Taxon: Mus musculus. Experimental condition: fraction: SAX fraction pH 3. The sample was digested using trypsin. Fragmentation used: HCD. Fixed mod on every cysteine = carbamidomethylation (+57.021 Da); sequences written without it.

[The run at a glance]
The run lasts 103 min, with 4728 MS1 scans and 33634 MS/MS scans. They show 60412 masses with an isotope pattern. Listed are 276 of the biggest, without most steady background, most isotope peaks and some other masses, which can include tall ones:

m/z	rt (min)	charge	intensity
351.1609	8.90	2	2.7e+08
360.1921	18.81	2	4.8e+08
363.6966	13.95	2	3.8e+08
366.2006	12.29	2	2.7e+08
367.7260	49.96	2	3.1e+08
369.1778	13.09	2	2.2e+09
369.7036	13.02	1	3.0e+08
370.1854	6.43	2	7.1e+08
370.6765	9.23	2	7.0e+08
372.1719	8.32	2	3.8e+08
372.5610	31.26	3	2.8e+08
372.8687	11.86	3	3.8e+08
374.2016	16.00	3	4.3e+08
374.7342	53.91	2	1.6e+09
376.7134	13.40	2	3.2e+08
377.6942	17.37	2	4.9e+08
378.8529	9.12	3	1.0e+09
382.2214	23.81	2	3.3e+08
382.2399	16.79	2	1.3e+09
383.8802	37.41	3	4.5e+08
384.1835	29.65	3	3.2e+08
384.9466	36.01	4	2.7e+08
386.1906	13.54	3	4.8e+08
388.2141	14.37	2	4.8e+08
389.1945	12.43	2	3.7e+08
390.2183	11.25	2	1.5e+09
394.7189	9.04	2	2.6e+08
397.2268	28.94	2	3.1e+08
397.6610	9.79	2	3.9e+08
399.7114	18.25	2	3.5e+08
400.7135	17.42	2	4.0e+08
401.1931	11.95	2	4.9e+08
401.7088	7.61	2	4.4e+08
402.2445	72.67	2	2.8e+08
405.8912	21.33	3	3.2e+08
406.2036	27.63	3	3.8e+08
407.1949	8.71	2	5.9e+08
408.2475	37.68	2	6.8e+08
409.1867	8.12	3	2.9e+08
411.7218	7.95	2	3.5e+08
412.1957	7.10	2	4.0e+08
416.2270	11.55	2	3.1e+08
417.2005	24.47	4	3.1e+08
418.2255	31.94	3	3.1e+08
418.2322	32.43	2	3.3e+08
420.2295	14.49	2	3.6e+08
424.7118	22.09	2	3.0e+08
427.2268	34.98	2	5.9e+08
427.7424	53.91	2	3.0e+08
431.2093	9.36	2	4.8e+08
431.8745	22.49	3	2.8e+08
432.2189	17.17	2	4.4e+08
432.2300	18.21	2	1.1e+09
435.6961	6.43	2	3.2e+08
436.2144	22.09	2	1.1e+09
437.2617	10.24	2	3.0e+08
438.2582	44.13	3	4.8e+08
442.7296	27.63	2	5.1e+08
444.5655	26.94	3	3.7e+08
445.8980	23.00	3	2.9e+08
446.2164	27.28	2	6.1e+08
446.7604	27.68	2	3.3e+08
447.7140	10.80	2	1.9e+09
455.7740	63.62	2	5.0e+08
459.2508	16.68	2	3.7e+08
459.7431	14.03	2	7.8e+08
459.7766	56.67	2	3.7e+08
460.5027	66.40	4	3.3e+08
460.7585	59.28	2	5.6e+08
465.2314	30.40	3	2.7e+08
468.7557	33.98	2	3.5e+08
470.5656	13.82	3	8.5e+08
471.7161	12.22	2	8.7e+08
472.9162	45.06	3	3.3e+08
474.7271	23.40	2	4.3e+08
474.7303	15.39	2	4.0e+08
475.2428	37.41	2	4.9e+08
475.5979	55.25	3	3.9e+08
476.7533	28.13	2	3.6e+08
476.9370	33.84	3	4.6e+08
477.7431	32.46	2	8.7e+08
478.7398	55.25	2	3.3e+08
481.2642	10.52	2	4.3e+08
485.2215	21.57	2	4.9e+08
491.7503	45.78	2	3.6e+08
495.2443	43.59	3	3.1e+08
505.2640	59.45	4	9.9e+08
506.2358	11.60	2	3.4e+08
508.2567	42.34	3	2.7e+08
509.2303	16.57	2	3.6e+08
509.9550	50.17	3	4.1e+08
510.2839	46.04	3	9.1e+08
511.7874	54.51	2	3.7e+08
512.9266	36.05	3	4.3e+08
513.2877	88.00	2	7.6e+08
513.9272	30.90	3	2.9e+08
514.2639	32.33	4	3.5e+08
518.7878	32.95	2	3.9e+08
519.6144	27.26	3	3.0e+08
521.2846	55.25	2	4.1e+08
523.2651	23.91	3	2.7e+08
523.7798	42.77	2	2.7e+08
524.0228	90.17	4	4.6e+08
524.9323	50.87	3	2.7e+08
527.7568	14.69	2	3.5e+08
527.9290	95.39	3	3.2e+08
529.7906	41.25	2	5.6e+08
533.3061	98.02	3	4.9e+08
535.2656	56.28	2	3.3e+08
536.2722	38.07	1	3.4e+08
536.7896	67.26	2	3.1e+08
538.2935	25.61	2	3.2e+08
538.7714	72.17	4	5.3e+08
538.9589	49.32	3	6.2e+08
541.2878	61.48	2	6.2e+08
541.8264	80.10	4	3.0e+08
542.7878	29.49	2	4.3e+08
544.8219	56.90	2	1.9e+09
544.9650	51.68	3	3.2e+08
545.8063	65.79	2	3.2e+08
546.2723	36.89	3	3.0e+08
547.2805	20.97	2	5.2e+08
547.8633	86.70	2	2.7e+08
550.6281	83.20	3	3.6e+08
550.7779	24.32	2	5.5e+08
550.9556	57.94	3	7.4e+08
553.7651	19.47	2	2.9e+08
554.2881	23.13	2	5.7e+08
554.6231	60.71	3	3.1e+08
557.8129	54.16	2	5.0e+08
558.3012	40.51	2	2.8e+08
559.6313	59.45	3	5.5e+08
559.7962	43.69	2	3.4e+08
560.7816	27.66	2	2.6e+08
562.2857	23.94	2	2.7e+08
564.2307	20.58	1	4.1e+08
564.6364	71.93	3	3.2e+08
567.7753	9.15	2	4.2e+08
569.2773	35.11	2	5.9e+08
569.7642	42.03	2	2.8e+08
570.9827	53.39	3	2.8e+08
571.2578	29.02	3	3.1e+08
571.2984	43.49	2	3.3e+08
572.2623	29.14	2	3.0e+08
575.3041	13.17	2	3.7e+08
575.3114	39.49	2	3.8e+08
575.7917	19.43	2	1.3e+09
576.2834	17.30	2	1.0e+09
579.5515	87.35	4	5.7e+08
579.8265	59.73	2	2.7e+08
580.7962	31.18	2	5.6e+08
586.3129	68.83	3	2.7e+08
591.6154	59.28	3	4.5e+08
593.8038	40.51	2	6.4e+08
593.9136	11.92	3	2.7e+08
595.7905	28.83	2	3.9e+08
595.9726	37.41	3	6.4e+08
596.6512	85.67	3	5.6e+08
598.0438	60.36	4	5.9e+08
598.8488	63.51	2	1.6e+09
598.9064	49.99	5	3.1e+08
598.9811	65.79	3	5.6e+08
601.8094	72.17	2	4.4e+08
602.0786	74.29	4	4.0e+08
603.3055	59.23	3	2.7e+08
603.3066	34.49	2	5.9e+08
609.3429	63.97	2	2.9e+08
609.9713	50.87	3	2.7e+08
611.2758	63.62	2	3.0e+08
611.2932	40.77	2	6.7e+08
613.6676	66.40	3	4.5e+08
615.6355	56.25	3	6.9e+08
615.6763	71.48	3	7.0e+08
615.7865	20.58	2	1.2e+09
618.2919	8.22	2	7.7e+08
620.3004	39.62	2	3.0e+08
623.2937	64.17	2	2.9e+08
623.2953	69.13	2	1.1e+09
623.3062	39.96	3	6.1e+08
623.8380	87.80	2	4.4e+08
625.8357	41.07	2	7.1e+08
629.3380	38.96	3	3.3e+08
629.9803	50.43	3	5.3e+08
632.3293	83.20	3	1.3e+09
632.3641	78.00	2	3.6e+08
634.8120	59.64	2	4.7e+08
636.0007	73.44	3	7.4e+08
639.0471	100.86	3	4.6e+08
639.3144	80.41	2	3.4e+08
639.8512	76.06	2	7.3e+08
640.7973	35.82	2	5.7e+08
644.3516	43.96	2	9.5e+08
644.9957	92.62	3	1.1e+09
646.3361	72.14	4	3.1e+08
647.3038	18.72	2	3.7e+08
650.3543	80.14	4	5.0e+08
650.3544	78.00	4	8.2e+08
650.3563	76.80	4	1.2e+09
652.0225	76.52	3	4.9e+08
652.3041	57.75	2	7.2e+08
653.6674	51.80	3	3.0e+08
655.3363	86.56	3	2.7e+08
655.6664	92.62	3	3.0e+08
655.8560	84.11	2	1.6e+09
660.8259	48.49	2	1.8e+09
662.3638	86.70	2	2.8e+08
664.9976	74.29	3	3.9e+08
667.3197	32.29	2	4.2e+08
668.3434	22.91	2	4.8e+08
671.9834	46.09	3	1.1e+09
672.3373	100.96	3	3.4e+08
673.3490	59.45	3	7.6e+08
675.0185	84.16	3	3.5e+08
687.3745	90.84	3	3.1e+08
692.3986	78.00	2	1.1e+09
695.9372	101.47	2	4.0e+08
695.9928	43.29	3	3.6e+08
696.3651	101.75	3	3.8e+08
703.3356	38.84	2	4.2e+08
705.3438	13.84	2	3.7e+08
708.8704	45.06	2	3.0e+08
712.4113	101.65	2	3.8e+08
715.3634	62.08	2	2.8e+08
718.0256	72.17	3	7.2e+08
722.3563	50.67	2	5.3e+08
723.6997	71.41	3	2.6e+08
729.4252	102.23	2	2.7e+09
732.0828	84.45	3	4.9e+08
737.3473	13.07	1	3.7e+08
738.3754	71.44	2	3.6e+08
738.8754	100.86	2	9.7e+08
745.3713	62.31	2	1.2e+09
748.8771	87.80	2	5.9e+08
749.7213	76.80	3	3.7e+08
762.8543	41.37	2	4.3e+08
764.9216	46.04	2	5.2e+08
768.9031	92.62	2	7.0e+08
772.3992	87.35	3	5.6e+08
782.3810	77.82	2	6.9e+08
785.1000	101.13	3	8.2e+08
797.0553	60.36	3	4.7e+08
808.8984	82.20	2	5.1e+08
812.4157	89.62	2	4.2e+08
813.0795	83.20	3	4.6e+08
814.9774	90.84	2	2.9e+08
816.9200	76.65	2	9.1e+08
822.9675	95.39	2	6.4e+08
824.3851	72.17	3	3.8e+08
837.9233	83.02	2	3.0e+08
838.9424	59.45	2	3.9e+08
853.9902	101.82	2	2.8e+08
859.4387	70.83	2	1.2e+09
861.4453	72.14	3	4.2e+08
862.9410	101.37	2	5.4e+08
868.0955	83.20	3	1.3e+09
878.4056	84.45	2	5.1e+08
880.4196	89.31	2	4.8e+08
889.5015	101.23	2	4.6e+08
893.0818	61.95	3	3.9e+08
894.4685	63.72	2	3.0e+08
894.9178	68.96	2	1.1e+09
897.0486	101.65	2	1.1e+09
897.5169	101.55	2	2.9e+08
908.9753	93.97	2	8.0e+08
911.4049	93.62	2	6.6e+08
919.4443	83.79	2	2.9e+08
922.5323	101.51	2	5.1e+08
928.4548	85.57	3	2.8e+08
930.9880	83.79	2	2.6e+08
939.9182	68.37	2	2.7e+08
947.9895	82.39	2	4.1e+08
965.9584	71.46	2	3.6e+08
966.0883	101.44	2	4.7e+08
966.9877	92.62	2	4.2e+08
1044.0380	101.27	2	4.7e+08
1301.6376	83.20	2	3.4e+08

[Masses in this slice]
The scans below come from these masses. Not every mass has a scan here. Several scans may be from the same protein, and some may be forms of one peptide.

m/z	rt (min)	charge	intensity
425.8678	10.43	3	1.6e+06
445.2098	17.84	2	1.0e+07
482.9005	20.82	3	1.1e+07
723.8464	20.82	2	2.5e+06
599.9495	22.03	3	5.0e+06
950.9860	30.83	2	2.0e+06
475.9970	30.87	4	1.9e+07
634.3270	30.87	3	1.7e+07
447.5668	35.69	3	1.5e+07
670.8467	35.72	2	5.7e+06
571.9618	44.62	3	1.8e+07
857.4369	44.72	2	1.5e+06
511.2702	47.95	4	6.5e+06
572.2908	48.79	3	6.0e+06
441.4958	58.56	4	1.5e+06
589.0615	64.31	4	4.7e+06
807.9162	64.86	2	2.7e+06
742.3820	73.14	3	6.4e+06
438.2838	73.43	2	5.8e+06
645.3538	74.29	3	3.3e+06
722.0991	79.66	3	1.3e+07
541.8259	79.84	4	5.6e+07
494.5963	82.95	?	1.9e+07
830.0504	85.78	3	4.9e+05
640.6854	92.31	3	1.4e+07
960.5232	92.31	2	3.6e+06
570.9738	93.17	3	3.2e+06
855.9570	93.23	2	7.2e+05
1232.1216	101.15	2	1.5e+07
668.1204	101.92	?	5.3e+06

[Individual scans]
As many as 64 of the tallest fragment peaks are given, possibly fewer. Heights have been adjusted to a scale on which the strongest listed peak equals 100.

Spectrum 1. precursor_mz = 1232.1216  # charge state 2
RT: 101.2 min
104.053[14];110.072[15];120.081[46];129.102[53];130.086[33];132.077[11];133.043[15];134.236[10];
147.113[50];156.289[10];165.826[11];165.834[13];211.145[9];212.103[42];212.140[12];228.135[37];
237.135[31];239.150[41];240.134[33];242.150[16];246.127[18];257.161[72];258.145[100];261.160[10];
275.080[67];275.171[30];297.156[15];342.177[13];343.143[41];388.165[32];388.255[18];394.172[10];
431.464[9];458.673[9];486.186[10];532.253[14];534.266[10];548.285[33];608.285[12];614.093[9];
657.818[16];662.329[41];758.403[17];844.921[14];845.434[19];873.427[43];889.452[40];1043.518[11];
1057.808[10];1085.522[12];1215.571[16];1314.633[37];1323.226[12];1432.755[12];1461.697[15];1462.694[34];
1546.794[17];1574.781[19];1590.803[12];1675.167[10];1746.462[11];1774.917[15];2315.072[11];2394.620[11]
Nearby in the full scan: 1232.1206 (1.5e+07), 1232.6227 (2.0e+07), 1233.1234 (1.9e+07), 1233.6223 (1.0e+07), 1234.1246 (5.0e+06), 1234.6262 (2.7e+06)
Annotation: 104.053 [M immonium], 120.081 [F immonium], 129.102 [y_1-H2O], 130.086 [y_1-NH3], 133.043 [C(cam) immonium], 147.113 [y_1], 211.145 [int(PI)], 212.103 [int(PN)], 228.135 [int(IN)], 242.150 [int(LQ)], 257.161 [y_2-H2O], 258.145 [y_2-NH3], 261.160 [int(FI)], 275.080 [int(NC)], 275.171 [y_2], 342.177 [int(GGIN)], 343.143 [int(MPN)], 388.165 [int(INC)], 388.255 [y_3], 532.253 [b_4], 548.285 [y_4], 608.285 [b_10 2+], 657.818 [b_11 2+], 662.329 [y_5], 844.921 [b_15 2+], 845.434 [a_7], 873.427 [b_7], 889.452 [y_8], 1215.571 [b_10], 1314.633 [b_11], 1461.697 [b_12], 1546.794 [a_13], 1574.781 [b_13], 1590.803 [y_14]
Plausible peptides: {"DYPRPIMPNMVFIGGINCLQK": "99%"}
Protein: UDP-glucuronosyltransferase 1A1 (Ugt1a1, Q63886)

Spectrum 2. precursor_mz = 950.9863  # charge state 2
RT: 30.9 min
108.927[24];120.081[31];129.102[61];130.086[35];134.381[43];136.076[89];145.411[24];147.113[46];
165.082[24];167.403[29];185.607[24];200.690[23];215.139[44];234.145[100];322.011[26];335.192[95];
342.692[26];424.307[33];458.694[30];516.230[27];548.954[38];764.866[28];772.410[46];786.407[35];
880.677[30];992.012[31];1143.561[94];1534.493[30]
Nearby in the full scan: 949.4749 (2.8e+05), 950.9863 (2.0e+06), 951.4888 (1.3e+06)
Annotation: 120.081 [F immonium], 129.102 [y_1-H2O], 130.086 [y_1-NH3], 136.076 [Y immonium], 147.113 [y_1], 215.139 [a_2], 234.145 [y_2], 335.192 [y_3], 516.230 [b_5], 772.410 [y_13 2+], 1143.561 [b_10]
Plausible peptides: {"IEDGTVKREDIFYTSK": "90%"}
Protein: 3-alpha-hydroxysteroid dehydrogenase type 1 (Akr1c14, Q91WT7)

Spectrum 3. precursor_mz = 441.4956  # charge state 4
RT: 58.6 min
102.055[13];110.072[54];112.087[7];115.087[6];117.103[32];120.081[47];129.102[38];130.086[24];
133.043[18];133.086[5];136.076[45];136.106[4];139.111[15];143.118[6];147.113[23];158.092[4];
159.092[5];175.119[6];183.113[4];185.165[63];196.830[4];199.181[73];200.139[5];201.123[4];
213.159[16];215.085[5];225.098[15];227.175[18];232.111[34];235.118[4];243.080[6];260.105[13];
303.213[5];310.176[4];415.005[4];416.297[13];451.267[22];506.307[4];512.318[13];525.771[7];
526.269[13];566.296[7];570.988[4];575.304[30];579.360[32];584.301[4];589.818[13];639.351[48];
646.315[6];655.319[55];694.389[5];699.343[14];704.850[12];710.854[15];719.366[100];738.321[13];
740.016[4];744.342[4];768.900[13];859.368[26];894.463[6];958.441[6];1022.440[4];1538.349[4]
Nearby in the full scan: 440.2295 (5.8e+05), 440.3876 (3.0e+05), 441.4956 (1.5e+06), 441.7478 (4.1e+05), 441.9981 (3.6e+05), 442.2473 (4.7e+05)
Annotation: 102.055 [E immonium], 112.087 [R-NH3 immonium], 129.102 [y_1-H2O], 130.086 [y_1-NH3], 133.043 [C(cam) immonium], 136.076 [Y immonium], 147.113 [y_1], 199.181 [a_2], 200.139 [y_3-NH3 2+], 227.175 [b_2], 303.213 [y_2], 416.297 [y_3], 579.360 [y_4], 589.818 [y_9 2+], 639.351 [y_10 2+], 694.389 [y_5], 710.854 [y_11-NH3 2+], 719.366 [y_11 2+], 768.900 [y_12 2+], 894.463 [y_7]
Plausible peptides: {"ILVCVQRAEDYLRK": "99%"}
Protein: Ribosome quality control complex subunit NEMF (Nemf, Q8CCP0)

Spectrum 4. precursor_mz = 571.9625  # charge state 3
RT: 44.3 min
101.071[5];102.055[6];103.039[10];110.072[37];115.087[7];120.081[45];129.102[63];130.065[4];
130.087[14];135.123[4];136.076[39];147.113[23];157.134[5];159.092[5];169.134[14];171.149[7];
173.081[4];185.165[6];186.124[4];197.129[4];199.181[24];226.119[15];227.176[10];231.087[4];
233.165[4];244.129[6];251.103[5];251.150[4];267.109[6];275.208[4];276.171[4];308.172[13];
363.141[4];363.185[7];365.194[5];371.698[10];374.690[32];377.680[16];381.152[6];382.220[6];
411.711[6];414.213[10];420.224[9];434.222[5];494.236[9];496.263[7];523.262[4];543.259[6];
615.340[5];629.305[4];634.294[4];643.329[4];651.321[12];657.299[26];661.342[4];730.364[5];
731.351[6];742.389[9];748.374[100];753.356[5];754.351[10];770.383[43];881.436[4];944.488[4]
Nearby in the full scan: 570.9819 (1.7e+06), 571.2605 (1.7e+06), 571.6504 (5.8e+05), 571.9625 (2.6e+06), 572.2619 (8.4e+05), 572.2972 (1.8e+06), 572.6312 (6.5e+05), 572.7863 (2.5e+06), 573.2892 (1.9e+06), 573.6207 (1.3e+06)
Annotation: 101.071 [Q immonium], 102.055 [E immonium], 110.072 [H immonium], 120.081 [F immonium], 136.076 [Y immonium], 169.134 [int(PV-CO)], 197.129 [int(PV)], 226.119 [int(PQ)], 251.150 [int(LH)], 267.109 [int(HE)], 363.141 [int(HEN-H2O)], 374.690 [y_6 2+], 381.152 [int(HEN)], 382.220 [int(PQR)], 414.213 [b_3], 434.222 [b_7 2+], 494.236 [int(LHEN)], 496.263 [int(PQRN)], 523.262 [y_4], 543.259 [b_4], 629.305 [a_5], 634.294 [y_5-NH3], 643.329 [int(PQRNF)], 651.321 [y_5], 657.299 [b_5], 730.364 [y_6-H2O], 731.351 [y_6-NH3], 742.389 [a_6], 748.374 [y_6], 753.356 [b_6-NH3], 770.383 [b_6], 944.488 [y_8]
Plausible peptides: {"YLHENLPVPQRNFS": "99%"}
Protein: Delta-1-pyrroline-5-carboxylate synthase (Aldh18a1, Q9Z110)

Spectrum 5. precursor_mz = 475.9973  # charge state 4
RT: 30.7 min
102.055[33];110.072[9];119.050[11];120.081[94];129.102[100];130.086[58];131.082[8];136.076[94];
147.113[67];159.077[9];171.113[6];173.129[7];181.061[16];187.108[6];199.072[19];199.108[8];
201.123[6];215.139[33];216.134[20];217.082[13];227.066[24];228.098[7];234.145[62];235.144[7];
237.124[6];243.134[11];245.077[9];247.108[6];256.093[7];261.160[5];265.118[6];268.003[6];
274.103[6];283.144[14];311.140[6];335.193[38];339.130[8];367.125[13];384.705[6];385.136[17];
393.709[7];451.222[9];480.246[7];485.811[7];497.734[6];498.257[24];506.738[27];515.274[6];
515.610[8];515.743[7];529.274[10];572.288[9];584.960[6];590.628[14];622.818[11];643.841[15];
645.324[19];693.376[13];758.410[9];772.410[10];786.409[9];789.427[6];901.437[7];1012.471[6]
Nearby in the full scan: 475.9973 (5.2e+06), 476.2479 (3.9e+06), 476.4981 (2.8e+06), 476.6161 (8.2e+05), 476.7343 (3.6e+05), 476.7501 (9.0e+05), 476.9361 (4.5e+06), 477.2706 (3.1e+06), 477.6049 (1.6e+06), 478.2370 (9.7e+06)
Same neutral mass as scan 2, at another charge and at about the same time. Recurring here: that scan's y_1, y_2, y_3 and y_13 2+.
Annotation: 102.055 [E immonium], 120.081 [F immonium], 129.102 [y_1-H2O], 130.086 [y_1-NH3], 131.082 [int(GT-CO)], 136.076 [Y immonium], 147.113 [y_1], 159.077 [int(GT)], 173.129 [int(TV-CO)], 201.123 [int(TV)], 215.139 [a_2], 216.134 [y_2-H2O], 217.082 [int(ED-CO)], 227.066 [int(ED-H2O)], 234.145 [y_2], 237.124 [int(YT-CO)], 243.134 [b_2], 245.077 [int(ED)], 247.108 [int(YT-H2O)], 256.093 [int(DGT-H2O)], 261.160 [int(IF)], 265.118 [int(YT)], 274.103 [int(DGT)], 283.144 [int(FY-CO)], 311.140 [int(FY)], 335.193 [y_3], 480.246 [y_4-H2O], 498.257 [y_4], 515.274 [y_13 3+], 515.610 [y_13 3+ isotope], 529.274 [int(KRED)], 572.288 [b_10 2+], 643.841 [y_10 2+], 645.324 [y_5], 693.376 [y_11 2+], 758.410 [y_6], 772.410 [y_13 2+]
Plausible peptides: {"IEDGTVKREDIFYTSK": "99%"}
Protein: 3-alpha-hydroxysteroid dehydrogenase type 1 (Akr1c14, Q91WT7)

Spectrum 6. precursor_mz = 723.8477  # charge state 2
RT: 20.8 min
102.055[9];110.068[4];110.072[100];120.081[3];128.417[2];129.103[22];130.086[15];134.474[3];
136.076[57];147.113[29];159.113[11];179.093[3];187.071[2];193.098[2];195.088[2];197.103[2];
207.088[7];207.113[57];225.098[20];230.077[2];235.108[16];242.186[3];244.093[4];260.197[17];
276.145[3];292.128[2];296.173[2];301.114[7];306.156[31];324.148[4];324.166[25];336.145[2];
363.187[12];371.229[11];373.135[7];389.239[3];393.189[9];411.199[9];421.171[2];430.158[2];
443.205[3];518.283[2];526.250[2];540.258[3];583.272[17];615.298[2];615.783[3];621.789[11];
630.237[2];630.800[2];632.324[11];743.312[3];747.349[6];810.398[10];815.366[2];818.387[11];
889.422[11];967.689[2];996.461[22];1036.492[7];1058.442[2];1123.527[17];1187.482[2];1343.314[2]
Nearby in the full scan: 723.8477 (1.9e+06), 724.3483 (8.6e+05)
Annotation: 102.055 [E immonium], 110.072 [H immonium], 120.081 [F immonium], 129.103 [y_1-H2O], 130.086 [y_1-NH3], 147.113 [y_1], 159.113 [a_2], 187.071 [int(AD)], 197.103 [int(HS-CO)], 207.088 [int(HS-H2O)], 207.113 [int(SF-CO)], 225.098 [int(HS)], 230.077 [int(DN)], 235.108 [int(SF)], 242.186 [y_2-H2O], 244.093 [int(NE)], 260.197 [y_2], 296.173 [a_3], 301.114 [int(ADN)], 306.156 [b_3-H2O], 324.166 [b_3], 371.229 [y_3-H2O], 373.135 [int(NEE)], 389.239 [y_3], 393.189 [b_4-H2O], 411.199 [b_4], 430.158 [int(ADNE)], 443.205 [int(HSFA)], 518.283 [y_4], 540.258 [b_5-H2O], 615.298 [y_5-NH3], 621.789 [y_11-H2O 2+], 630.800 [y_11 2+], 632.324 [y_5], 747.349 [y_6], 815.366 [b_8], 818.387 [y_7], 889.422 [y_8], 1036.492 [y_9], 1058.442 [b_10], 1123.527 [y_10], 1187.482 [b_11]
Plausible peptides: {"SVHSFAADNEELK": "99%"}
Protein: FYVE, RhoGEF and PH domain-containing protein 4 (Fgd4, Q91ZT5)

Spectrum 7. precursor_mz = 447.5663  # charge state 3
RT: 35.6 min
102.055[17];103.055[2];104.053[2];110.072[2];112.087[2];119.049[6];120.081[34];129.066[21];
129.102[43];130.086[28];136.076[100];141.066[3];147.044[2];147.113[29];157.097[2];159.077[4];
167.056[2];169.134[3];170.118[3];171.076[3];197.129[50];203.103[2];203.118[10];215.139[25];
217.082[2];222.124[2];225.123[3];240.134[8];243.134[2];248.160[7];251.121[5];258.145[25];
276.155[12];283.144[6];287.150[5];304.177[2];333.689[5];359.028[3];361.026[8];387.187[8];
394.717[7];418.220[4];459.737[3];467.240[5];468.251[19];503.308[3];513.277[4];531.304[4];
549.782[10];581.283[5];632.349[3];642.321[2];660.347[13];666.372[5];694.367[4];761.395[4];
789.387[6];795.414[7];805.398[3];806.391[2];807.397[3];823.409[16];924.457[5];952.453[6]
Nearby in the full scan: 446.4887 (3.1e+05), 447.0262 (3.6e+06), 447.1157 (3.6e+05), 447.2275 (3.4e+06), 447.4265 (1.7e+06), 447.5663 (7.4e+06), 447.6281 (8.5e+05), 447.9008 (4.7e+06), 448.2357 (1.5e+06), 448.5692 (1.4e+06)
Annotation: 102.055 [a_1], 112.087 [R-NH3 immonium], 120.081 [F immonium], 129.102 [y_1-H2O], 130.086 [y_1-NH3], 136.076 [Y immonium], 147.113 [y_1], 203.103 [y_3 2+], 215.139 [a_2], 225.123 [b_2-H2O], 243.134 [b_2], 258.145 [y_2-H2O], 276.155 [y_2], 304.177 [int(FR)], 387.187 [y_3-H2O], 394.717 [y_6 2+], 418.220 [int(FRN)], 467.240 [int(YFR)], 468.251 [y_7 2+], 513.277 [int(RNLE)], 531.304 [int(FRNL)], 549.782 [y_8 2+], 581.283 [int(YFRN)], 795.414 [a_6], 805.398 [b_6-H2O], 823.409 [b_6]
Plausible peptides: {"EIYFRNLEEK": "99%"}
Protein: Pentatricopeptide repeat-containing protein 2, mitochondrial (Ptcd2, Q8R3K3)

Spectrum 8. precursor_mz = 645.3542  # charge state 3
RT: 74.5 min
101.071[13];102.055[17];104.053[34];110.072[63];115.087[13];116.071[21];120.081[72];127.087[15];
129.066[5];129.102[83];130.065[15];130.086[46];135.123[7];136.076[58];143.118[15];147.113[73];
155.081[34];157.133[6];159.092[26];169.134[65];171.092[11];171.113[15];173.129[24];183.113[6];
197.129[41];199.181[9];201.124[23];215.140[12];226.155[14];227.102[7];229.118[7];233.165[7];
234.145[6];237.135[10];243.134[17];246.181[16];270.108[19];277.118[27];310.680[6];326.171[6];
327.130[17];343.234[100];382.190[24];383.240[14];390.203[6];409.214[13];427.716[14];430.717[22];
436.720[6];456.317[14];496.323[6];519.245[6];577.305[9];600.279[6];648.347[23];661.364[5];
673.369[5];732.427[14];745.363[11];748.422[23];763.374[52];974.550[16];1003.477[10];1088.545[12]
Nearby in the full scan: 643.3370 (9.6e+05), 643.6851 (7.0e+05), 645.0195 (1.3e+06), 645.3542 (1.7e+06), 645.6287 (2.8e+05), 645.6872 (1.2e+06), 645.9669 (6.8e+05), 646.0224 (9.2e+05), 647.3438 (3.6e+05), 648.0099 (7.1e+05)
Annotation: 102.055 [E immonium], 120.081 [F immonium], 129.102 [y_1-H2O], 130.086 [y_1-NH3], 136.076 [Y immonium], 147.113 [y_1], 169.134 [int(PV-CO)], 197.129 [int(PV)], 201.124 [int(VE-CO)], 215.140 [int(EL-CO)], 229.118 [int(VE)], 243.134 [int(EL)], 246.181 [y_2], 277.118 [int(FE)], 326.171 [int(PVE)], 343.234 [y_3], 382.190 [b_6 2+], 390.203 [int(ELF)], 430.717 [b_7 2+], 456.317 [y_4], 519.245 [int(ELFE)], 577.305 [b_4], 648.347 [b_5], 732.427 [y_6], 745.363 [b_6-H2O], 763.374 [b_6], 974.550 [y_8], 1088.545 [b_9]
Plausible peptides: {"RKYEADPVELFEIPVK isolated at M+1": "99%"}
Protein: Glycerophosphocholine phosphodiesterase GPCPD1 (Gpcpd1, Q8C0L9)

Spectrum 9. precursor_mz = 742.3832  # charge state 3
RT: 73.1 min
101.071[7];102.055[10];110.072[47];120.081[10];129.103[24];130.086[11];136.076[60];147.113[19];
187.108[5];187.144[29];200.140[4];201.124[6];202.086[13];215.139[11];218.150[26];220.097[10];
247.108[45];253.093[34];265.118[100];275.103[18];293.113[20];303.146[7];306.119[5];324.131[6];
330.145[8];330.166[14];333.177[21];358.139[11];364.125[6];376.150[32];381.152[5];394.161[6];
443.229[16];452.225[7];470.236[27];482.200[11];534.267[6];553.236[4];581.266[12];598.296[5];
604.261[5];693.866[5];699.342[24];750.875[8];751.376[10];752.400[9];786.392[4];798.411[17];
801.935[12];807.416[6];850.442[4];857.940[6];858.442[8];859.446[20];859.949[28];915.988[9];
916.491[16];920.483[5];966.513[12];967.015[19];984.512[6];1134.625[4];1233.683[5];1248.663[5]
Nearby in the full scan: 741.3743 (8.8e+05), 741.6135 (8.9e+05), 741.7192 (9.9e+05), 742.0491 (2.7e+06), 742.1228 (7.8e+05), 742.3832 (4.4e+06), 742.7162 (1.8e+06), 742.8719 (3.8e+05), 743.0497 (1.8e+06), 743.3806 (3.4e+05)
Annotation: 101.071 [Q immonium], 102.055 [a_1], 110.072 [H immonium], 129.103 [y_1-H2O], 130.086 [y_1-NH3], 136.076 [Y immonium], 147.113 [y_1], 187.108 [int(SV)], 187.144 [int(TL-CO)], 200.140 [y_2-H2O], 201.124 [y_2-NH3], 215.139 [int(TL)], 218.150 [y_2], 253.093 [int(HD)], 265.118 [a_2], 275.103 [b_2-H2O], 293.113 [b_2], 324.131 [int(HDA)], 330.166 [int(TLD)], 333.177 [y_3], 376.150 [b_3-H2O], 381.152 [int(QHD)], 394.161 [b_3], 452.225 [y_4-H2O], 470.236 [y_4], 482.200 [int(TQHD)], 534.267 [int(DVYR)], 581.266 [y_5-NH3], 598.296 [y_5], 604.261 [b_5-H2O], 699.342 [y_6], 752.400 [y_13 2+], 798.411 [y_7], 801.935 [y_14 2+], 850.442 [y_15-H2O 2+], 859.446 [y_15 2+], 859.949 [y_15 2+ isotope], 915.988 [y_16 2+], 916.491 [y_16 2+ isotope], 966.513 [y_17 2+], 967.015 [y_17 2+ isotope], 984.512 [y_9]
Plausible peptides: {"EYTLDVYRLSSVVTQHDAK isolated at M+1": "99%"}
Protein: Tyrosine--tRNA ligase, cytoplasmic (Yars1, Q91WQ3)

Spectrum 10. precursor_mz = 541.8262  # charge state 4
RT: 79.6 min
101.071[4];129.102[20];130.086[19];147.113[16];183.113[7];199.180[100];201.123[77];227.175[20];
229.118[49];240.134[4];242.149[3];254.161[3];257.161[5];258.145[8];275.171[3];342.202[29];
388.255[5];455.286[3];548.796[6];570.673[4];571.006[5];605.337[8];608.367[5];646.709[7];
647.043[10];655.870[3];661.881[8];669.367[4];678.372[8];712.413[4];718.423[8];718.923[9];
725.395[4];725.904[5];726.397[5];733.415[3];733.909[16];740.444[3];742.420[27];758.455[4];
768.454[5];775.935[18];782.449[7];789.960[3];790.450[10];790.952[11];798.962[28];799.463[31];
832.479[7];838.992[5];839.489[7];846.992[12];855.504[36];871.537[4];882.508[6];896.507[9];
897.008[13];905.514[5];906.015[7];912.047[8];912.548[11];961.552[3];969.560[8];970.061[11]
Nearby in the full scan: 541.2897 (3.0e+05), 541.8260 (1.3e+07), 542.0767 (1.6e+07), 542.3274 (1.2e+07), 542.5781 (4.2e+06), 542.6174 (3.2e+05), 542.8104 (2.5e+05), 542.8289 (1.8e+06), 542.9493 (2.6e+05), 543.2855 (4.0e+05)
Annotation: 101.071 [Q immonium], 129.102 [y_1-H2O], 130.086 [y_1-NH3], 147.113 [y_1], 199.180 [a_2], 201.123 [int(ID-CO)], 227.175 [b_2], 229.118 [int(ID)], 242.149 [int(QL)], 254.161 [int(PR)], 257.161 [y_2-H2O], 258.145 [y_2-NH3], 275.171 [y_2], 342.202 [b_3], 388.255 [y_3], 455.286 [b_4], 570.673 [y_15 3+], 571.006 [y_15 3+ isotope], 608.367 [y_16 3+], 646.709 [y_17 3+], 647.043 [y_17 3+ isotope], 733.415 [y_13-H2O 2+], 733.909 [y_13-NH3 2+], 740.444 [y_6-H2O], 742.420 [y_13 2+], 758.455 [y_6], 789.960 [y_14-H2O 2+], 790.450 [y_14-NH3 2+], 790.952 [y_14-NH3 2+ isotope], 798.962 [y_14 2+], 799.463 [y_14 2+ isotope], 846.992 [y_15-NH3 2+], 855.504 [y_15 2+], 871.537 [y_7], 912.047 [y_16 2+], 912.548 [y_16 2+ isotope], 969.560 [y_17 2+], 970.061 [y_17 2+ isotope]
Plausible peptides: {"IIDLIIPRGSSQLVRDIQK": "99%"}
Protein: Delta-1-pyrroline-5-carboxylate synthase (Aldh18a1, Q9Z110)

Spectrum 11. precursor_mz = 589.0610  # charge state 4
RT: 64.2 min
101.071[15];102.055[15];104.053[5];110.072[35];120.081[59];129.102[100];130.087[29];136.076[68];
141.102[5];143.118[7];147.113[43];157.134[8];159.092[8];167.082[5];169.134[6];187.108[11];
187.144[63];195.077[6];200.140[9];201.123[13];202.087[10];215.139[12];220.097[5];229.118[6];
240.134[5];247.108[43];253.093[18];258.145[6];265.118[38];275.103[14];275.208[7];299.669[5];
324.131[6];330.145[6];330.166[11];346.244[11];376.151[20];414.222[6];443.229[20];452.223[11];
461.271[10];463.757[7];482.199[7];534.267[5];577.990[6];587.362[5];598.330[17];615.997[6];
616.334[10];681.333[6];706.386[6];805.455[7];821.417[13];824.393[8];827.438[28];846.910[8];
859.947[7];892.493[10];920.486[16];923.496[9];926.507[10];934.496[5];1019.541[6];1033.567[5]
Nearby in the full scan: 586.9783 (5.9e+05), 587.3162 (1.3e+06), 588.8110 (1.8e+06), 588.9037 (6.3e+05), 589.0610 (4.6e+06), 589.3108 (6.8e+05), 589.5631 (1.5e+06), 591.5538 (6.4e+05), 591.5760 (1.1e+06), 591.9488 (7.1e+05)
Annotation: 101.071 [Q immonium], 102.055 [a_1], 110.072 [H immonium], 129.102 [y_1-H2O], 130.087 [y_1-NH3], 136.076 [Y immonium], 147.113 [y_1], 265.118 [a_2], 275.103 [b_2-H2O], 275.208 [y_2], 299.669 [y_5 2+], 324.131 [int(HDA)], 330.166 [int(TLD)], 346.244 [y_3], 376.151 [b_3-H2O], 414.222 [y_7 2+], 452.223 [int(HDAK)], 461.271 [y_4], 463.757 [y_8 2+], 482.199 [int(TQHD)], 534.267 [int(DVYR)], 598.330 [y_5], 615.997 [y_16 3+], 616.334 [y_16 3+ isotope], 827.438 [y_7], 923.496 [y_16 2+], 926.507 [y_8]
Plausible peptides: {"EYTLDVYRLSSVVTQHDAKK isolated at M+1": "90%"}
Protein: Tyrosine--tRNA ligase, cytoplasmic (Yars1, Q91WQ3)

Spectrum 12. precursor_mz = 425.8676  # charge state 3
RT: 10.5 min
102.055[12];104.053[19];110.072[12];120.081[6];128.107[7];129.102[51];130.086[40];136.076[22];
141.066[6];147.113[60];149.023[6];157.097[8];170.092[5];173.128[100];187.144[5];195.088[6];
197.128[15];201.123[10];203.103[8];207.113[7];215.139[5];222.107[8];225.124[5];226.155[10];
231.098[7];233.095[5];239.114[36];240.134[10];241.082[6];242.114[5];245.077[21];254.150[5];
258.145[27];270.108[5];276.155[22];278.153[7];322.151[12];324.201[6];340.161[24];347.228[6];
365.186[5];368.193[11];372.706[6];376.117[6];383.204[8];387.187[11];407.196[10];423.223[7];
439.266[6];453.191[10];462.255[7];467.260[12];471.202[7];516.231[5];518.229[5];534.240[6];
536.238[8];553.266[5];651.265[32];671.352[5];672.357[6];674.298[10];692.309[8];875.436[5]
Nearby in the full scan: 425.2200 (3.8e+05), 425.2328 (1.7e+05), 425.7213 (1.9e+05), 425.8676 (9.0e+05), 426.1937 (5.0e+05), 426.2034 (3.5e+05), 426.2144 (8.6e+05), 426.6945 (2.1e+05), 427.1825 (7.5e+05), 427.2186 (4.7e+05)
Annotation: 102.055 [E immonium], 104.053 [M immonium], 110.072 [H immonium], 129.102 [y_1-H2O], 130.086 [y_1-NH3], 147.113 [y_1], 203.103 [y_3 2+], 239.114 [b_2], 258.145 [y_2-H2O], 276.155 [y_2], 322.151 [b_3-H2O], 340.161 [b_3], 387.187 [y_3-H2O], 453.191 [b_4-H2O], 471.202 [b_4], 516.231 [y_4-H2O], 534.240 [y_4], 674.298 [y_6-H2O], 692.309 [y_6]
Plausible peptides: {"THTMLGTEEEK": "99%"}
Protein: WASH complex subunit 1 (Washc1, Q8VDD8)

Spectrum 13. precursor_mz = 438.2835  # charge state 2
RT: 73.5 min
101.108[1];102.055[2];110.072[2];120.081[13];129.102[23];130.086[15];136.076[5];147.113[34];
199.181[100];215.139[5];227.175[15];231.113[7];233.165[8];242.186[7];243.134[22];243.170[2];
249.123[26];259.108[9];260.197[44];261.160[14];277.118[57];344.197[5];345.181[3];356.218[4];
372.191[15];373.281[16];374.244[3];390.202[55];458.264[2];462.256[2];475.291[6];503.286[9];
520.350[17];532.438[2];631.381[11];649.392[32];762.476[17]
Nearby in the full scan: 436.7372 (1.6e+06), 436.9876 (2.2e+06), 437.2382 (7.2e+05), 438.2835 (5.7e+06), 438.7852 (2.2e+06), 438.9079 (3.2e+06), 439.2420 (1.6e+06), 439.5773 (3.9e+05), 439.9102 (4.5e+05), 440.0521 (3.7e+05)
Annotation: 101.108 [K immonium], 102.055 [E immonium], 120.081 [F immonium], 129.102 [y_1-H2O], 130.086 [y_1-NH3], 147.113 [y_1], 199.181 [a_2], 215.139 [int(IE-CO)], 227.175 [b_2], 233.165 [int(FL-CO)], 242.186 [y_2-H2O], 243.134 [int(IE)], 243.170 [y_2-NH3], 249.123 [int(EF-CO)], 259.108 [int(EF-H2O)], 260.197 [y_2], 261.160 [int(FL)], 277.118 [int(EF)], 356.218 [b_3], 372.191 [int(IEF-H2O)], 373.281 [y_3], 374.244 [int(FLL)], 390.202 [int(IEF)], 475.291 [a_4], 503.286 [b_4], 520.350 [y_4], 631.381 [y_5-H2O], 649.392 [y_5], 762.476 [y_6]
Plausible peptides: {"LIEFLLK": "99%"}
Protein: Serine/threonine-protein phosphatase 6 regulatory subunit 3 (Ppp6r3, Q922D4)

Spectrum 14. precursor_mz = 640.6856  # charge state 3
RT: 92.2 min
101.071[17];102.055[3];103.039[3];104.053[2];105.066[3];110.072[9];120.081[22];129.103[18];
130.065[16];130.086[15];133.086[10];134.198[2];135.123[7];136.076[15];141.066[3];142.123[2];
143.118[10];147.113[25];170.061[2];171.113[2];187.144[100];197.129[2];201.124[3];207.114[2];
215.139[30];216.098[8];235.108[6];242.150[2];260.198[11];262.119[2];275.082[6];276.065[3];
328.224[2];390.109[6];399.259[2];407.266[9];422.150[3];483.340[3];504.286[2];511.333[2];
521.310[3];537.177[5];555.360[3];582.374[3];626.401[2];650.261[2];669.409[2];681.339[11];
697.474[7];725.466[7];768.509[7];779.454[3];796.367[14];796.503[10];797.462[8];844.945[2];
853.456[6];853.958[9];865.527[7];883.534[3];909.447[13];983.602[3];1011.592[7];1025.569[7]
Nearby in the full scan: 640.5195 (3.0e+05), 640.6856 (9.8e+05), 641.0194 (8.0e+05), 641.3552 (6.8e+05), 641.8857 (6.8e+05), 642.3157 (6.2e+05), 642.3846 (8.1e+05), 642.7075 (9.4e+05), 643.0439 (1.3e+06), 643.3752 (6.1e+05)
Annotation: 101.071 [Q immonium], 120.081 [F immonium], 129.103 [y_1-H2O], 130.086 [y_1-NH3], 143.118 [int(AV-CO)], 147.113 [y_1], 171.113 [int(AV)], 187.144 [a_2], 197.129 [b_2-H2O], 215.139 [b_2], 216.098 [int(SQ)], 242.150 [int(QL)], 260.198 [y_2], 262.119 [int(NF)], 275.082 [int(CN)], 276.065 [int(DC)], 328.224 [b_3], 390.109 [int(DCN)], 399.259 [b_4], 407.266 [y_3], 422.150 [int(CNF)], 504.286 [y_4-NH3], 521.310 [y_4], 537.177 [int(DCNF)], 555.360 [b_5], 626.401 [b_6], 681.339 [y_5], 697.474 [a_7], 725.466 [b_7], 768.509 [a_8], 796.367 [y_6], 796.503 [b_8], 844.945 [y_15-NH3 2+], 853.456 [y_15 2+], 853.958 [y_15 2+ isotope], 865.527 [b_9-H2O], 883.534 [b_9], 909.447 [y_7], 983.602 [a_10], 1011.592 [b_10]
Plausible peptides: {"TLLARAVASQLDCNFLK": "99%"}
Protein: 26S proteasome regulatory subunit 10B (Psmc6, P62334)

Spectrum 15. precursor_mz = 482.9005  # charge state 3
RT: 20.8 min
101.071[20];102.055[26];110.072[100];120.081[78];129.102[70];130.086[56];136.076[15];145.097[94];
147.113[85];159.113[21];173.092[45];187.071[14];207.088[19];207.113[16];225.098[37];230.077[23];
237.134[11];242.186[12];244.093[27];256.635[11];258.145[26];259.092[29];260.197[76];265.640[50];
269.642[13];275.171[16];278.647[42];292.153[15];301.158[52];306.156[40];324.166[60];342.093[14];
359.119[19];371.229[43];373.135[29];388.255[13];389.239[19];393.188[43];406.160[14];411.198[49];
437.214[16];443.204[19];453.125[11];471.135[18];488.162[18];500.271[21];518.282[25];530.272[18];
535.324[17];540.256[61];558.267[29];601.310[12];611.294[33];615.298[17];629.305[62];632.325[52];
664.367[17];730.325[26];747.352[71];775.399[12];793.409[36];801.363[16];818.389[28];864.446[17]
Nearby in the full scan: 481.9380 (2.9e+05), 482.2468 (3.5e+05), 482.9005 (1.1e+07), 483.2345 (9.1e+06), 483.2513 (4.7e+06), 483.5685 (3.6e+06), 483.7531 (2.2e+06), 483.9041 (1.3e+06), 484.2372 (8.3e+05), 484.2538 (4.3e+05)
Same neutral mass as scan 6, in a different charge state and at about the same time. Shared peaks include scan 6's b_4, y_1, y_2, y_3, y_4, y_5, y_6 and y_7.
Annotation: 102.055 [E immonium], 110.072 [H immonium], 120.081 [F immonium], 129.102 [y_1-H2O], 130.086 [y_1-NH3], 147.113 [y_1], 159.113 [a_2], 187.071 [int(AD)], 207.088 [int(HS-H2O)], 225.098 [int(HS)], 230.077 [int(DN)], 237.134 [int(VH)], 242.186 [y_2-H2O], 244.093 [int(NE)], 259.092 [int(EE)], 260.197 [y_2], 306.156 [b_3-H2O], 324.166 [b_3], 359.119 [int(DNE)], 371.229 [y_3-H2O], 373.135 [int(NEE)], 389.239 [y_3], 393.188 [b_4-H2O], 411.198 [b_4], 443.204 [int(HSFA)], 488.162 [int(DNEE)], 500.271 [y_4-H2O], 518.282 [y_4], 530.272 [a_5], 540.256 [b_5-H2O], 558.267 [b_5], 601.310 [a_6], 611.294 [b_6-H2O], 615.298 [y_5-NH3], 629.305 [b_6], 632.325 [y_5], 730.325 [y_6-NH3], 747.352 [y_6], 801.363 [y_7-NH3], 818.389 [y_7]
Plausible peptides: {"SVHSFAADNEELK": "95%"}
Protein: FYVE, RhoGEF and PH domain-containing protein 4 (Fgd4, Q91ZT5)
Likely interfering peptide: TAEEFLQK, charge 2, m/z 483.25; its peaks: 173.092 [b_2], 275.171 [y_2], 388.255 [y_3], 535.324 [y_4], 664.367 [y_5], 793.409 [y_6], 864.446 [y_7]

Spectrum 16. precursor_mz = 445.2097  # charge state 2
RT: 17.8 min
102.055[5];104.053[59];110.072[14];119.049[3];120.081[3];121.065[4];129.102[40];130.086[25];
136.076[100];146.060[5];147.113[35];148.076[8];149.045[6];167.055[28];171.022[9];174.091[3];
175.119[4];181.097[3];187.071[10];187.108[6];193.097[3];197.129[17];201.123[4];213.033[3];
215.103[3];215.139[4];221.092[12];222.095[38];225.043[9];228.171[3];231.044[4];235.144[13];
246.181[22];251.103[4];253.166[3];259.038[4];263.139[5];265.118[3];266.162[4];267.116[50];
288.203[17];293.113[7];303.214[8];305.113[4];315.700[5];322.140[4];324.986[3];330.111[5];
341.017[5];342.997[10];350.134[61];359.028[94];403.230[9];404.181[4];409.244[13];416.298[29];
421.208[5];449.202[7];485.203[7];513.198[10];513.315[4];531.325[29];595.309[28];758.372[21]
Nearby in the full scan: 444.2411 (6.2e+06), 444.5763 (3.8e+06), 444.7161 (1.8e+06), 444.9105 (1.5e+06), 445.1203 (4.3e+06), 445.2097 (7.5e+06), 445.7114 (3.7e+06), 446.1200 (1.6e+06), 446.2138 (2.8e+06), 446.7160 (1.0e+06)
Annotation: 102.055 [E immonium], 104.053 [M immonium], 129.102 [y_1-H2O], 130.086 [y_1-NH3], 136.076 [Y immonium], 147.113 [y_1], 228.171 [y_2-H2O], 246.181 [y_2], 267.116 [a_2], 350.134 [int(YGE)], 409.244 [y_3], 449.202 [int(GEYV)], 513.198 [int(YGEY)], 595.309 [y_5], 758.372 [y_6]
Plausible peptides: {"MYGEYVK": "99%"}
Protein: FYVE, RhoGEF and PH domain-containing protein 4 (Fgd4, Q91ZT5) (or a close relative)

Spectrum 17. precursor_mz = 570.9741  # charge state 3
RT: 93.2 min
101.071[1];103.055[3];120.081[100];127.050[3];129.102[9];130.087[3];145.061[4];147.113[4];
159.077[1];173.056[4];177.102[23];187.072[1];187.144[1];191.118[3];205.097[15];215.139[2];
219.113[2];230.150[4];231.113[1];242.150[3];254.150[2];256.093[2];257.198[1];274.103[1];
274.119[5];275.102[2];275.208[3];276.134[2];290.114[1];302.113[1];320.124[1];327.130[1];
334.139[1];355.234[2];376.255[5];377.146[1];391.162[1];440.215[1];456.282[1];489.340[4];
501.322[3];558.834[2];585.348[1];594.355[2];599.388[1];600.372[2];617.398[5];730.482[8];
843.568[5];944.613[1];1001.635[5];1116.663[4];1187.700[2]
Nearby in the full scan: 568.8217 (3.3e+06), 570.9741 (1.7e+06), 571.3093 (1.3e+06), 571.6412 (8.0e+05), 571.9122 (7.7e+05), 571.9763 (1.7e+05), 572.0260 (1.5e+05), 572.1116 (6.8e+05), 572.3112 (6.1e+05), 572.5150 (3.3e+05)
Annotation: 101.071 [Q immonium], 120.081 [F immonium], 129.102 [y_1-H2O], 130.087 [y_1-NH3], 145.061 [a_2], 147.113 [y_1], 159.077 [int(GT)], 173.056 [b_2], 177.102 [int(GF-CO)], 187.072 [int(AD)], 187.144 [int(TL-CO)], 191.118 [int(FA-CO)], 205.097 [int(GF)], 215.139 [int(TL)], 219.113 [int(FA)], 230.150 [int(TK)], 242.150 [int(LQ)], 256.093 [int(DGT-H2O)], 257.198 [y_2-H2O], 274.103 [int(DGT)], 275.208 [y_2], 276.134 [int(GFA)], 302.113 [b_3-H2O], 320.124 [b_3], 334.139 [int(FAD)], 355.234 [int(LLQ)], 376.255 [y_3], 377.146 [b_4], 391.162 [int(GFAD)], 456.282 [int(TLLQ)], 489.340 [y_4], 501.322 [y_9 2+], 558.834 [y_10 2+], 585.348 [y_11-H2O 2+], 594.355 [y_11 2+], 599.388 [y_5-H2O], 600.372 [y_5-NH3], 617.398 [y_5], 730.482 [y_6], 843.568 [y_7], 944.613 [y_8], 1001.635 [y_9], 1116.663 [y_10], 1187.700 [y_11]
Plausible peptides: {"DGFGFADGTLLQLTKK": "99%"}
Protein: Ectonucleoside triphosphate diphosphohydrolase 5 (Entpd5, Q9WUZ9)

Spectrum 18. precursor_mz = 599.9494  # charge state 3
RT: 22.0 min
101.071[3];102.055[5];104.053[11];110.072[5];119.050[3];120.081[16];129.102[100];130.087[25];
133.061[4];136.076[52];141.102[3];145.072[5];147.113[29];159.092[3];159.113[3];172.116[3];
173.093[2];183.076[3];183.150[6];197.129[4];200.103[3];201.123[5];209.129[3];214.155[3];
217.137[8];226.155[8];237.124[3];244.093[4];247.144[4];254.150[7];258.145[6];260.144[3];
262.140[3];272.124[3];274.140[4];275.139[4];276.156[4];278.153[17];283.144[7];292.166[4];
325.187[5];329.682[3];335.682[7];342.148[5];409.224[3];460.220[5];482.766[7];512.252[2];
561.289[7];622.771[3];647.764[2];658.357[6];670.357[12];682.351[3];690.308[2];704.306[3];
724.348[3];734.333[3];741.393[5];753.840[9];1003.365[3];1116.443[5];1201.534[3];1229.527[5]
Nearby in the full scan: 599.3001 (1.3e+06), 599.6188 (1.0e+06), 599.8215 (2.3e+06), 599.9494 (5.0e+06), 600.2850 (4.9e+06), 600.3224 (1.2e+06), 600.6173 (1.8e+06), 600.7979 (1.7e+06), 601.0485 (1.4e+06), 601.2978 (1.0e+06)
Annotation: 101.071 [Q immonium], 102.055 [E immonium], 104.053 [M immonium], 129.102 [y_1-H2O], 130.087 [y_1-NH3], 136.076 [Y immonium], 147.113 [y_1], 260.144 [y_2-H2O], 275.139 [b_2-NH3], 278.153 [y_2], 292.166 [b_2], 647.764 [b_10 2+], 704.306 [b_11 2+], 753.840 [y_12 2+]
Plausible peptides: {"YKDQDDEDRELIMK": "90%"}
Protein: Ribosome quality control complex subunit NEMF (Nemf, Q8CCP0)

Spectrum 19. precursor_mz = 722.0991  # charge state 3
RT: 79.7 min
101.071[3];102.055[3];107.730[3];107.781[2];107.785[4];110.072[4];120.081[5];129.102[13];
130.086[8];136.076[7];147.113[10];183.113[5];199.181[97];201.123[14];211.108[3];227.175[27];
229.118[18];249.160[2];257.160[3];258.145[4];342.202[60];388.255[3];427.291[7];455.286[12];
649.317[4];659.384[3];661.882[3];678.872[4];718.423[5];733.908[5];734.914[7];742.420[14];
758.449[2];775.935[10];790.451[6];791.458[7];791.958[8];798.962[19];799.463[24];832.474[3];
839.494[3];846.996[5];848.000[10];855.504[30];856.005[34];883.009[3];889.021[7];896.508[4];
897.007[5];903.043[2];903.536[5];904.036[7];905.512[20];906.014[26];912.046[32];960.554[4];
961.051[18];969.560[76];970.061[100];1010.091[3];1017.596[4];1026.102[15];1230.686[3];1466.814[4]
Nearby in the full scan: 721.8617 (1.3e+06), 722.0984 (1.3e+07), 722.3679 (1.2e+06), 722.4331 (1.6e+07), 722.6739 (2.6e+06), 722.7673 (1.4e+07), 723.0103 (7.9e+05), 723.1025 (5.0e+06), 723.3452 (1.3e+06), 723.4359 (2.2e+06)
Same neutral mass as scan 10, at another charge and at about the same time. Shared peaks include that scan's y_1, y_3, y_6, y_13 2+, y_14 2+, y_15 2+, y_16 2+ and y_17 2+.
Annotation: 101.071 [Q immonium], 129.102 [y_1-H2O], 130.086 [y_1-NH3], 147.113 [y_1], 199.181 [a_2], 201.123 [int(ID-CO)], 227.175 [b_2], 229.118 [int(ID)], 257.160 [y_2-H2O], 258.145 [y_2-NH3], 342.202 [b_3], 388.255 [y_3], 427.291 [a_4], 455.286 [b_4], 659.384 [y_5], 733.908 [y_13-NH3 2+], 742.420 [y_13 2+], 758.449 [y_6], 790.451 [y_14-NH3 2+], 798.962 [y_14 2+], 799.463 [y_14 2+ isotope], 846.996 [y_15-NH3 2+], 855.504 [y_15 2+], 856.005 [y_15 2+ isotope], 889.021 [b_16 2+], 903.043 [y_16-H2O 2+], 903.536 [y_16-NH3 2+], 904.036 [y_16-NH3 2+ isotope], 912.046 [y_16 2+], 960.554 [y_17-H2O 2+], 961.051 [y_17-NH3 2+], 969.560 [y_17 2+], 970.061 [y_17 2+ isotope], 1017.596 [y_18-NH3 2+], 1026.102 [y_18 2+], 1230.686 [y_11], 1466.814 [y_13-NH3]
Plausible peptides: {"IIDLIIPRGSSQLVRDIQK": "99%"}
Protein: Delta-1-pyrroline-5-carboxylate synthase (Aldh18a1, Q9Z110)

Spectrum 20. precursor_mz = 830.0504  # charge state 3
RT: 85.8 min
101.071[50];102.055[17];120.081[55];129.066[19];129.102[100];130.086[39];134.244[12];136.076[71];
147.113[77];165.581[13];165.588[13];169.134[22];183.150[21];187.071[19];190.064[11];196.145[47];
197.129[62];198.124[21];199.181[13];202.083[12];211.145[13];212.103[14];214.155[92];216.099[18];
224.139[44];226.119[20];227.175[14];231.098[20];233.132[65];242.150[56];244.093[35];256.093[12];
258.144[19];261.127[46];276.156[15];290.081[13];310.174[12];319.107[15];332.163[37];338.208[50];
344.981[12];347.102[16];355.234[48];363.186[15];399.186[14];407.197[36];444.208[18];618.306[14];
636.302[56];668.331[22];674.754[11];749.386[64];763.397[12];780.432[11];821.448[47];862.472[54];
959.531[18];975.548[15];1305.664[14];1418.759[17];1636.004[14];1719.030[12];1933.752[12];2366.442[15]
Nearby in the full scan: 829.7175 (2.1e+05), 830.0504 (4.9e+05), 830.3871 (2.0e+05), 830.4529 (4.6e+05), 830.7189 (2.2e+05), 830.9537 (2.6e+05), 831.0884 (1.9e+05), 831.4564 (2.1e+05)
Annotation: no ion series assigned
Plausible peptides: unassigned

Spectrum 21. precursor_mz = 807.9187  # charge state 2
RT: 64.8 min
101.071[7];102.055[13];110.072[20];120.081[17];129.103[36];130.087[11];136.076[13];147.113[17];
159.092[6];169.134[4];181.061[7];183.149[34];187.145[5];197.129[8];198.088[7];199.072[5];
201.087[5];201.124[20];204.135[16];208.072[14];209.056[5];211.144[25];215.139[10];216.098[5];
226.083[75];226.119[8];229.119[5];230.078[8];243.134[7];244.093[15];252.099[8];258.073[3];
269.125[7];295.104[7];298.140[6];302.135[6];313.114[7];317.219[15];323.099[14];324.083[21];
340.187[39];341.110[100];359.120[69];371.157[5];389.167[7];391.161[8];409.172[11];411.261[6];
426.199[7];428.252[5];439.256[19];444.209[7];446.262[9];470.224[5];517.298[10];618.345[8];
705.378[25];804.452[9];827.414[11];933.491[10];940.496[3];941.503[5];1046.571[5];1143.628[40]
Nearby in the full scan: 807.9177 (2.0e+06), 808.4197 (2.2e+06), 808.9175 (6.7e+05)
Annotation: 102.055 [a_1], 129.103 [y_1-H2O], 130.087 [y_1-NH3], 147.113 [y_1], 183.149 [int(IP-CO)], 201.087 [int(AE)], 201.124 [int(DI-CO)], 204.135 [y_2], 211.144 [int(IP)], 215.139 [int(LE-CO)], 216.098 [a_2], 226.083 [b_2-H2O], 229.119 [int(DI)], 230.078 [int(ND)], 243.134 [int(LE)], 244.093 [b_2], 302.135 [int(TAE)], 317.219 [y_3], 340.187 [int(PLE)], 341.110 [b_3-H2O], 359.120 [b_3], 389.167 [int(STAE)], 428.252 [y_4-H2O], 439.256 [int(DIPL)], 446.262 [y_4], 517.298 [y_5], 618.345 [y_6], 705.378 [y_7], 804.452 [y_8], 933.491 [y_9], 1046.571 [y_10], 1143.628 [y_11]
Plausible peptides: {"ENDIPLEVSTAELGK": "99%"}
Protein: FYVE, RhoGEF and PH domain-containing protein 4 (Fgd4, Q91ZT5)

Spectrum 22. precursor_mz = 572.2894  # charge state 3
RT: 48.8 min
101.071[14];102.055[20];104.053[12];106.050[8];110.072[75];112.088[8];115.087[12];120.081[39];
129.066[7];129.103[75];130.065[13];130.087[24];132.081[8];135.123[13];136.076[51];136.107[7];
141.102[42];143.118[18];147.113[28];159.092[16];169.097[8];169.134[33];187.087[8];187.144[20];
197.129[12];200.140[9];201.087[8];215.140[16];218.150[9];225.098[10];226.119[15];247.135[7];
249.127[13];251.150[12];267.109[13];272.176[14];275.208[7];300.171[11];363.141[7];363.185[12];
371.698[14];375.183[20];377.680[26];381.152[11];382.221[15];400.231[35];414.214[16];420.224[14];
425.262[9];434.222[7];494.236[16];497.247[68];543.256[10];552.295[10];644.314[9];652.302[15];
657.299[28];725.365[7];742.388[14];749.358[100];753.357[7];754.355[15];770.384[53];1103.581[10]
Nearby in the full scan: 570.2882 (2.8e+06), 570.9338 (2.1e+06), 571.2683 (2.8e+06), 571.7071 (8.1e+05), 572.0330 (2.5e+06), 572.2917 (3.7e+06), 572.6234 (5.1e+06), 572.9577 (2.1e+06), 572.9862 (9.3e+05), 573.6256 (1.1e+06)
Compared with scan 4, the neutral mass is about 0.98 Da heavier. The peaks in common include that scan's b_3, b_4, b_5, b_6 and b_7 2+. Shifted by that mass, divided by the ion's charge: scan 4's y_5 to 652.302, y_6 to 749.358, y_6 2+ to 375.183.
Annotation: 101.071 [Q immonium], 102.055 [E immonium], 106.050 [y_1], 110.072 [H immonium], 112.088 [R-NH3 immonium], 120.081 [F immonium], 136.076 [Y immonium], 363.141 [int(HEN-H2O)], 375.183 [y_6 2+], 381.152 [int(HEN)], 382.221 [int(PQR)], 414.214 [b_3], 434.222 [b_7 2+], 494.236 [int(LHEN)], 497.247 [int(PQRN(+0.98))], 543.256 [b_4], 644.314 [int(PQRN(+0.98)F)], 652.302 [y_5], 657.299 [b_5], 742.388 [a_6], 749.358 [y_6], 753.357 [b_6-NH3], 770.384 [b_6]
Plausible peptides: {"YLHENLPVPQRN(+0.98)FS": "85%", "YLHENLPVPQ(+0.98)RNFS": "10%"}
Protein: Delta-1-pyrroline-5-carboxylate synthase (Aldh18a1, Q9Z110)

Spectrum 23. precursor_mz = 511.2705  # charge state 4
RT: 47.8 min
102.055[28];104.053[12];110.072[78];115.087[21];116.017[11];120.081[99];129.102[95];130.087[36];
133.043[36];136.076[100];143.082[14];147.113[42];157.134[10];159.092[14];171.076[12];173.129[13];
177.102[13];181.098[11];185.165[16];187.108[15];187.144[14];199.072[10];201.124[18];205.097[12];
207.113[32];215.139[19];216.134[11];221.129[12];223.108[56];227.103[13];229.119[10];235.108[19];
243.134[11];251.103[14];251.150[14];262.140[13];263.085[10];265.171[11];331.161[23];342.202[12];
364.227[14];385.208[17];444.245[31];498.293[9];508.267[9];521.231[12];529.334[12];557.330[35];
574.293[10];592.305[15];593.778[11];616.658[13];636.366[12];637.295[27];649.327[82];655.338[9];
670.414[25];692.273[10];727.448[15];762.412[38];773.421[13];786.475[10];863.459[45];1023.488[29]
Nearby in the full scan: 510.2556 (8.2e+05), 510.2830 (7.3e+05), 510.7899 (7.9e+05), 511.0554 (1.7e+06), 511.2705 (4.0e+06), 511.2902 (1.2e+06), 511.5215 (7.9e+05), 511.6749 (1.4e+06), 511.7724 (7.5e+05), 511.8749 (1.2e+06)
Annotation: 129.102 [y_1-H2O], 130.087 [y_1-NH3], 133.043 [C(cam) immonium], 136.076 [Y immonium], 147.113 [y_1], 216.134 [b_2], 262.140 [y_2], 331.161 [b_3], 342.202 [int(DII)], 444.245 [b_4], 529.334 [a_5], 557.330 [b_5], 574.293 [y_5-H2O], 592.305 [y_5], 593.778 [y_10 2+], 637.295 [y_11 2+], 649.327 [y_6], 670.414 [b_6], 762.412 [y_7], 863.459 [y_8], 1023.488 [y_9]
Plausible peptides: {"SKDIILVSYCTLGSSRDK": "99%"}
Protein: 3-alpha-hydroxysteroid dehydrogenase type 1 (Akr1c14, Q91WT7)

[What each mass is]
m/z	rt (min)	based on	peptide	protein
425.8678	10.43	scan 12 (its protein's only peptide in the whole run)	THTMLGTEEEK	Washc1 (rests on one peptide)
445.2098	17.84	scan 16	MYGEYVK	Fgd4 (or a close relative)
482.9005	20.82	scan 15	SVHSFAADNEELK	Fgd4
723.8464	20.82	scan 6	SVHSFAADNEELK	Fgd4
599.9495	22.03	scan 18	YKDQDDEDRELIMK	Nemf
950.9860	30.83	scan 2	IEDGTVKREDIFYTSK	Akr1c14
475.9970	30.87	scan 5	IEDGTVKREDIFYTSK	Akr1c14
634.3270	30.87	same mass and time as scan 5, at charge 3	IEDGTVKREDIFYTSK	Akr1c14
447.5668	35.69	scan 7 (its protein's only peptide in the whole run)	EIYFRNLEEK	Ptcd2 (rests on one peptide)
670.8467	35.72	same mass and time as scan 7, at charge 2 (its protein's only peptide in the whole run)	EIYFRNLEEK	Ptcd2 (rests on one peptide)
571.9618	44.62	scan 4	YLHENLPVPQRNFS	Aldh18a1
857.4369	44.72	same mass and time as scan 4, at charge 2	YLHENLPVPQRNFS	Aldh18a1
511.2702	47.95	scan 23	SKDIILVSYCTLGSSRDK	Akr1c14
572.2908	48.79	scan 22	YLHENLPVPQRN(+0.98)FS (site uncertain)	Aldh18a1
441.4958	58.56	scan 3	ILVCVQRAEDYLRK	Nemf
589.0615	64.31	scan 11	EYTLDVYRLSSVVTQHDAKK isolated at M+1	Yars1
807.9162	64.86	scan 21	ENDIPLEVSTAELGK	Fgd4
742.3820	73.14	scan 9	EYTLDVYRLSSVVTQHDAK isolated at M+1	Yars1
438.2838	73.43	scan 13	LIEFLLK	Ppp6r3
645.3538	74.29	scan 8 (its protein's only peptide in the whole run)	RKYEADPVELFEIPVK isolated at M+1	Gpcpd1 (rests on one peptide)
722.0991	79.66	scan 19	IIDLIIPRGSSQLVRDIQK	Aldh18a1
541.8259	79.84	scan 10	IIDLIIPRGSSQLVRDIQK	Aldh18a1
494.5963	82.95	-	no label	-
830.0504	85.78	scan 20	no label	-
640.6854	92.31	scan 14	TLLARAVASQLDCNFLK	Psmc6
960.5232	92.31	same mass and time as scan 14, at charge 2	TLLARAVASQLDCNFLK	Psmc6
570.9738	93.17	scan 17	DGFGFADGTLLQLTKK	Entpd5
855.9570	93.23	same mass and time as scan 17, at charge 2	DGFGFADGTLLQLTKK	Entpd5
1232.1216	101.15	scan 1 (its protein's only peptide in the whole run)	DYPRPIMPNMVFIGGINCLQK	Ugt1a1 (rests on one peptide)
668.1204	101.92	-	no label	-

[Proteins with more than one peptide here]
- Scans 2, 5 and 23: 2 peptides of 3-alpha-hydroxysteroid dehydrogenase type 1 (Akr1c14, Q91WT7). These scans cover residues 69-84 and 208-225 of its 323 residues.
- Scans 3 and 18: 2 peptides of Ribosome quality control complex subunit NEMF (Nemf, Q8CCP0). These scans cover residues 225-238 and 872-885 of its 1064 residues.
- Scans 4, 10, 19 and 22: 2 peptides of Delta-1-pyrroline-5-carboxylate synthase (Aldh18a1, Q9Z110). These scans cover residues 551-569 and 782-795 of its 795 residues.
- Scans 6, 15, 16 and 21: 3 peptides of FYVE, RhoGEF and PH domain-containing protein 4 (Fgd4, Q91ZT5). These scans cover residues 298-304, 537-551 and 716-728 of its 766 residues. 1 of the peptides could also come from a close relative.
- Scans 9 and 11: 2 peptides of Tyrosine--tRNA ligase, cytoplasmic (Yars1, Q91WQ3). These scans cover residues 128-147 of its 528 residues.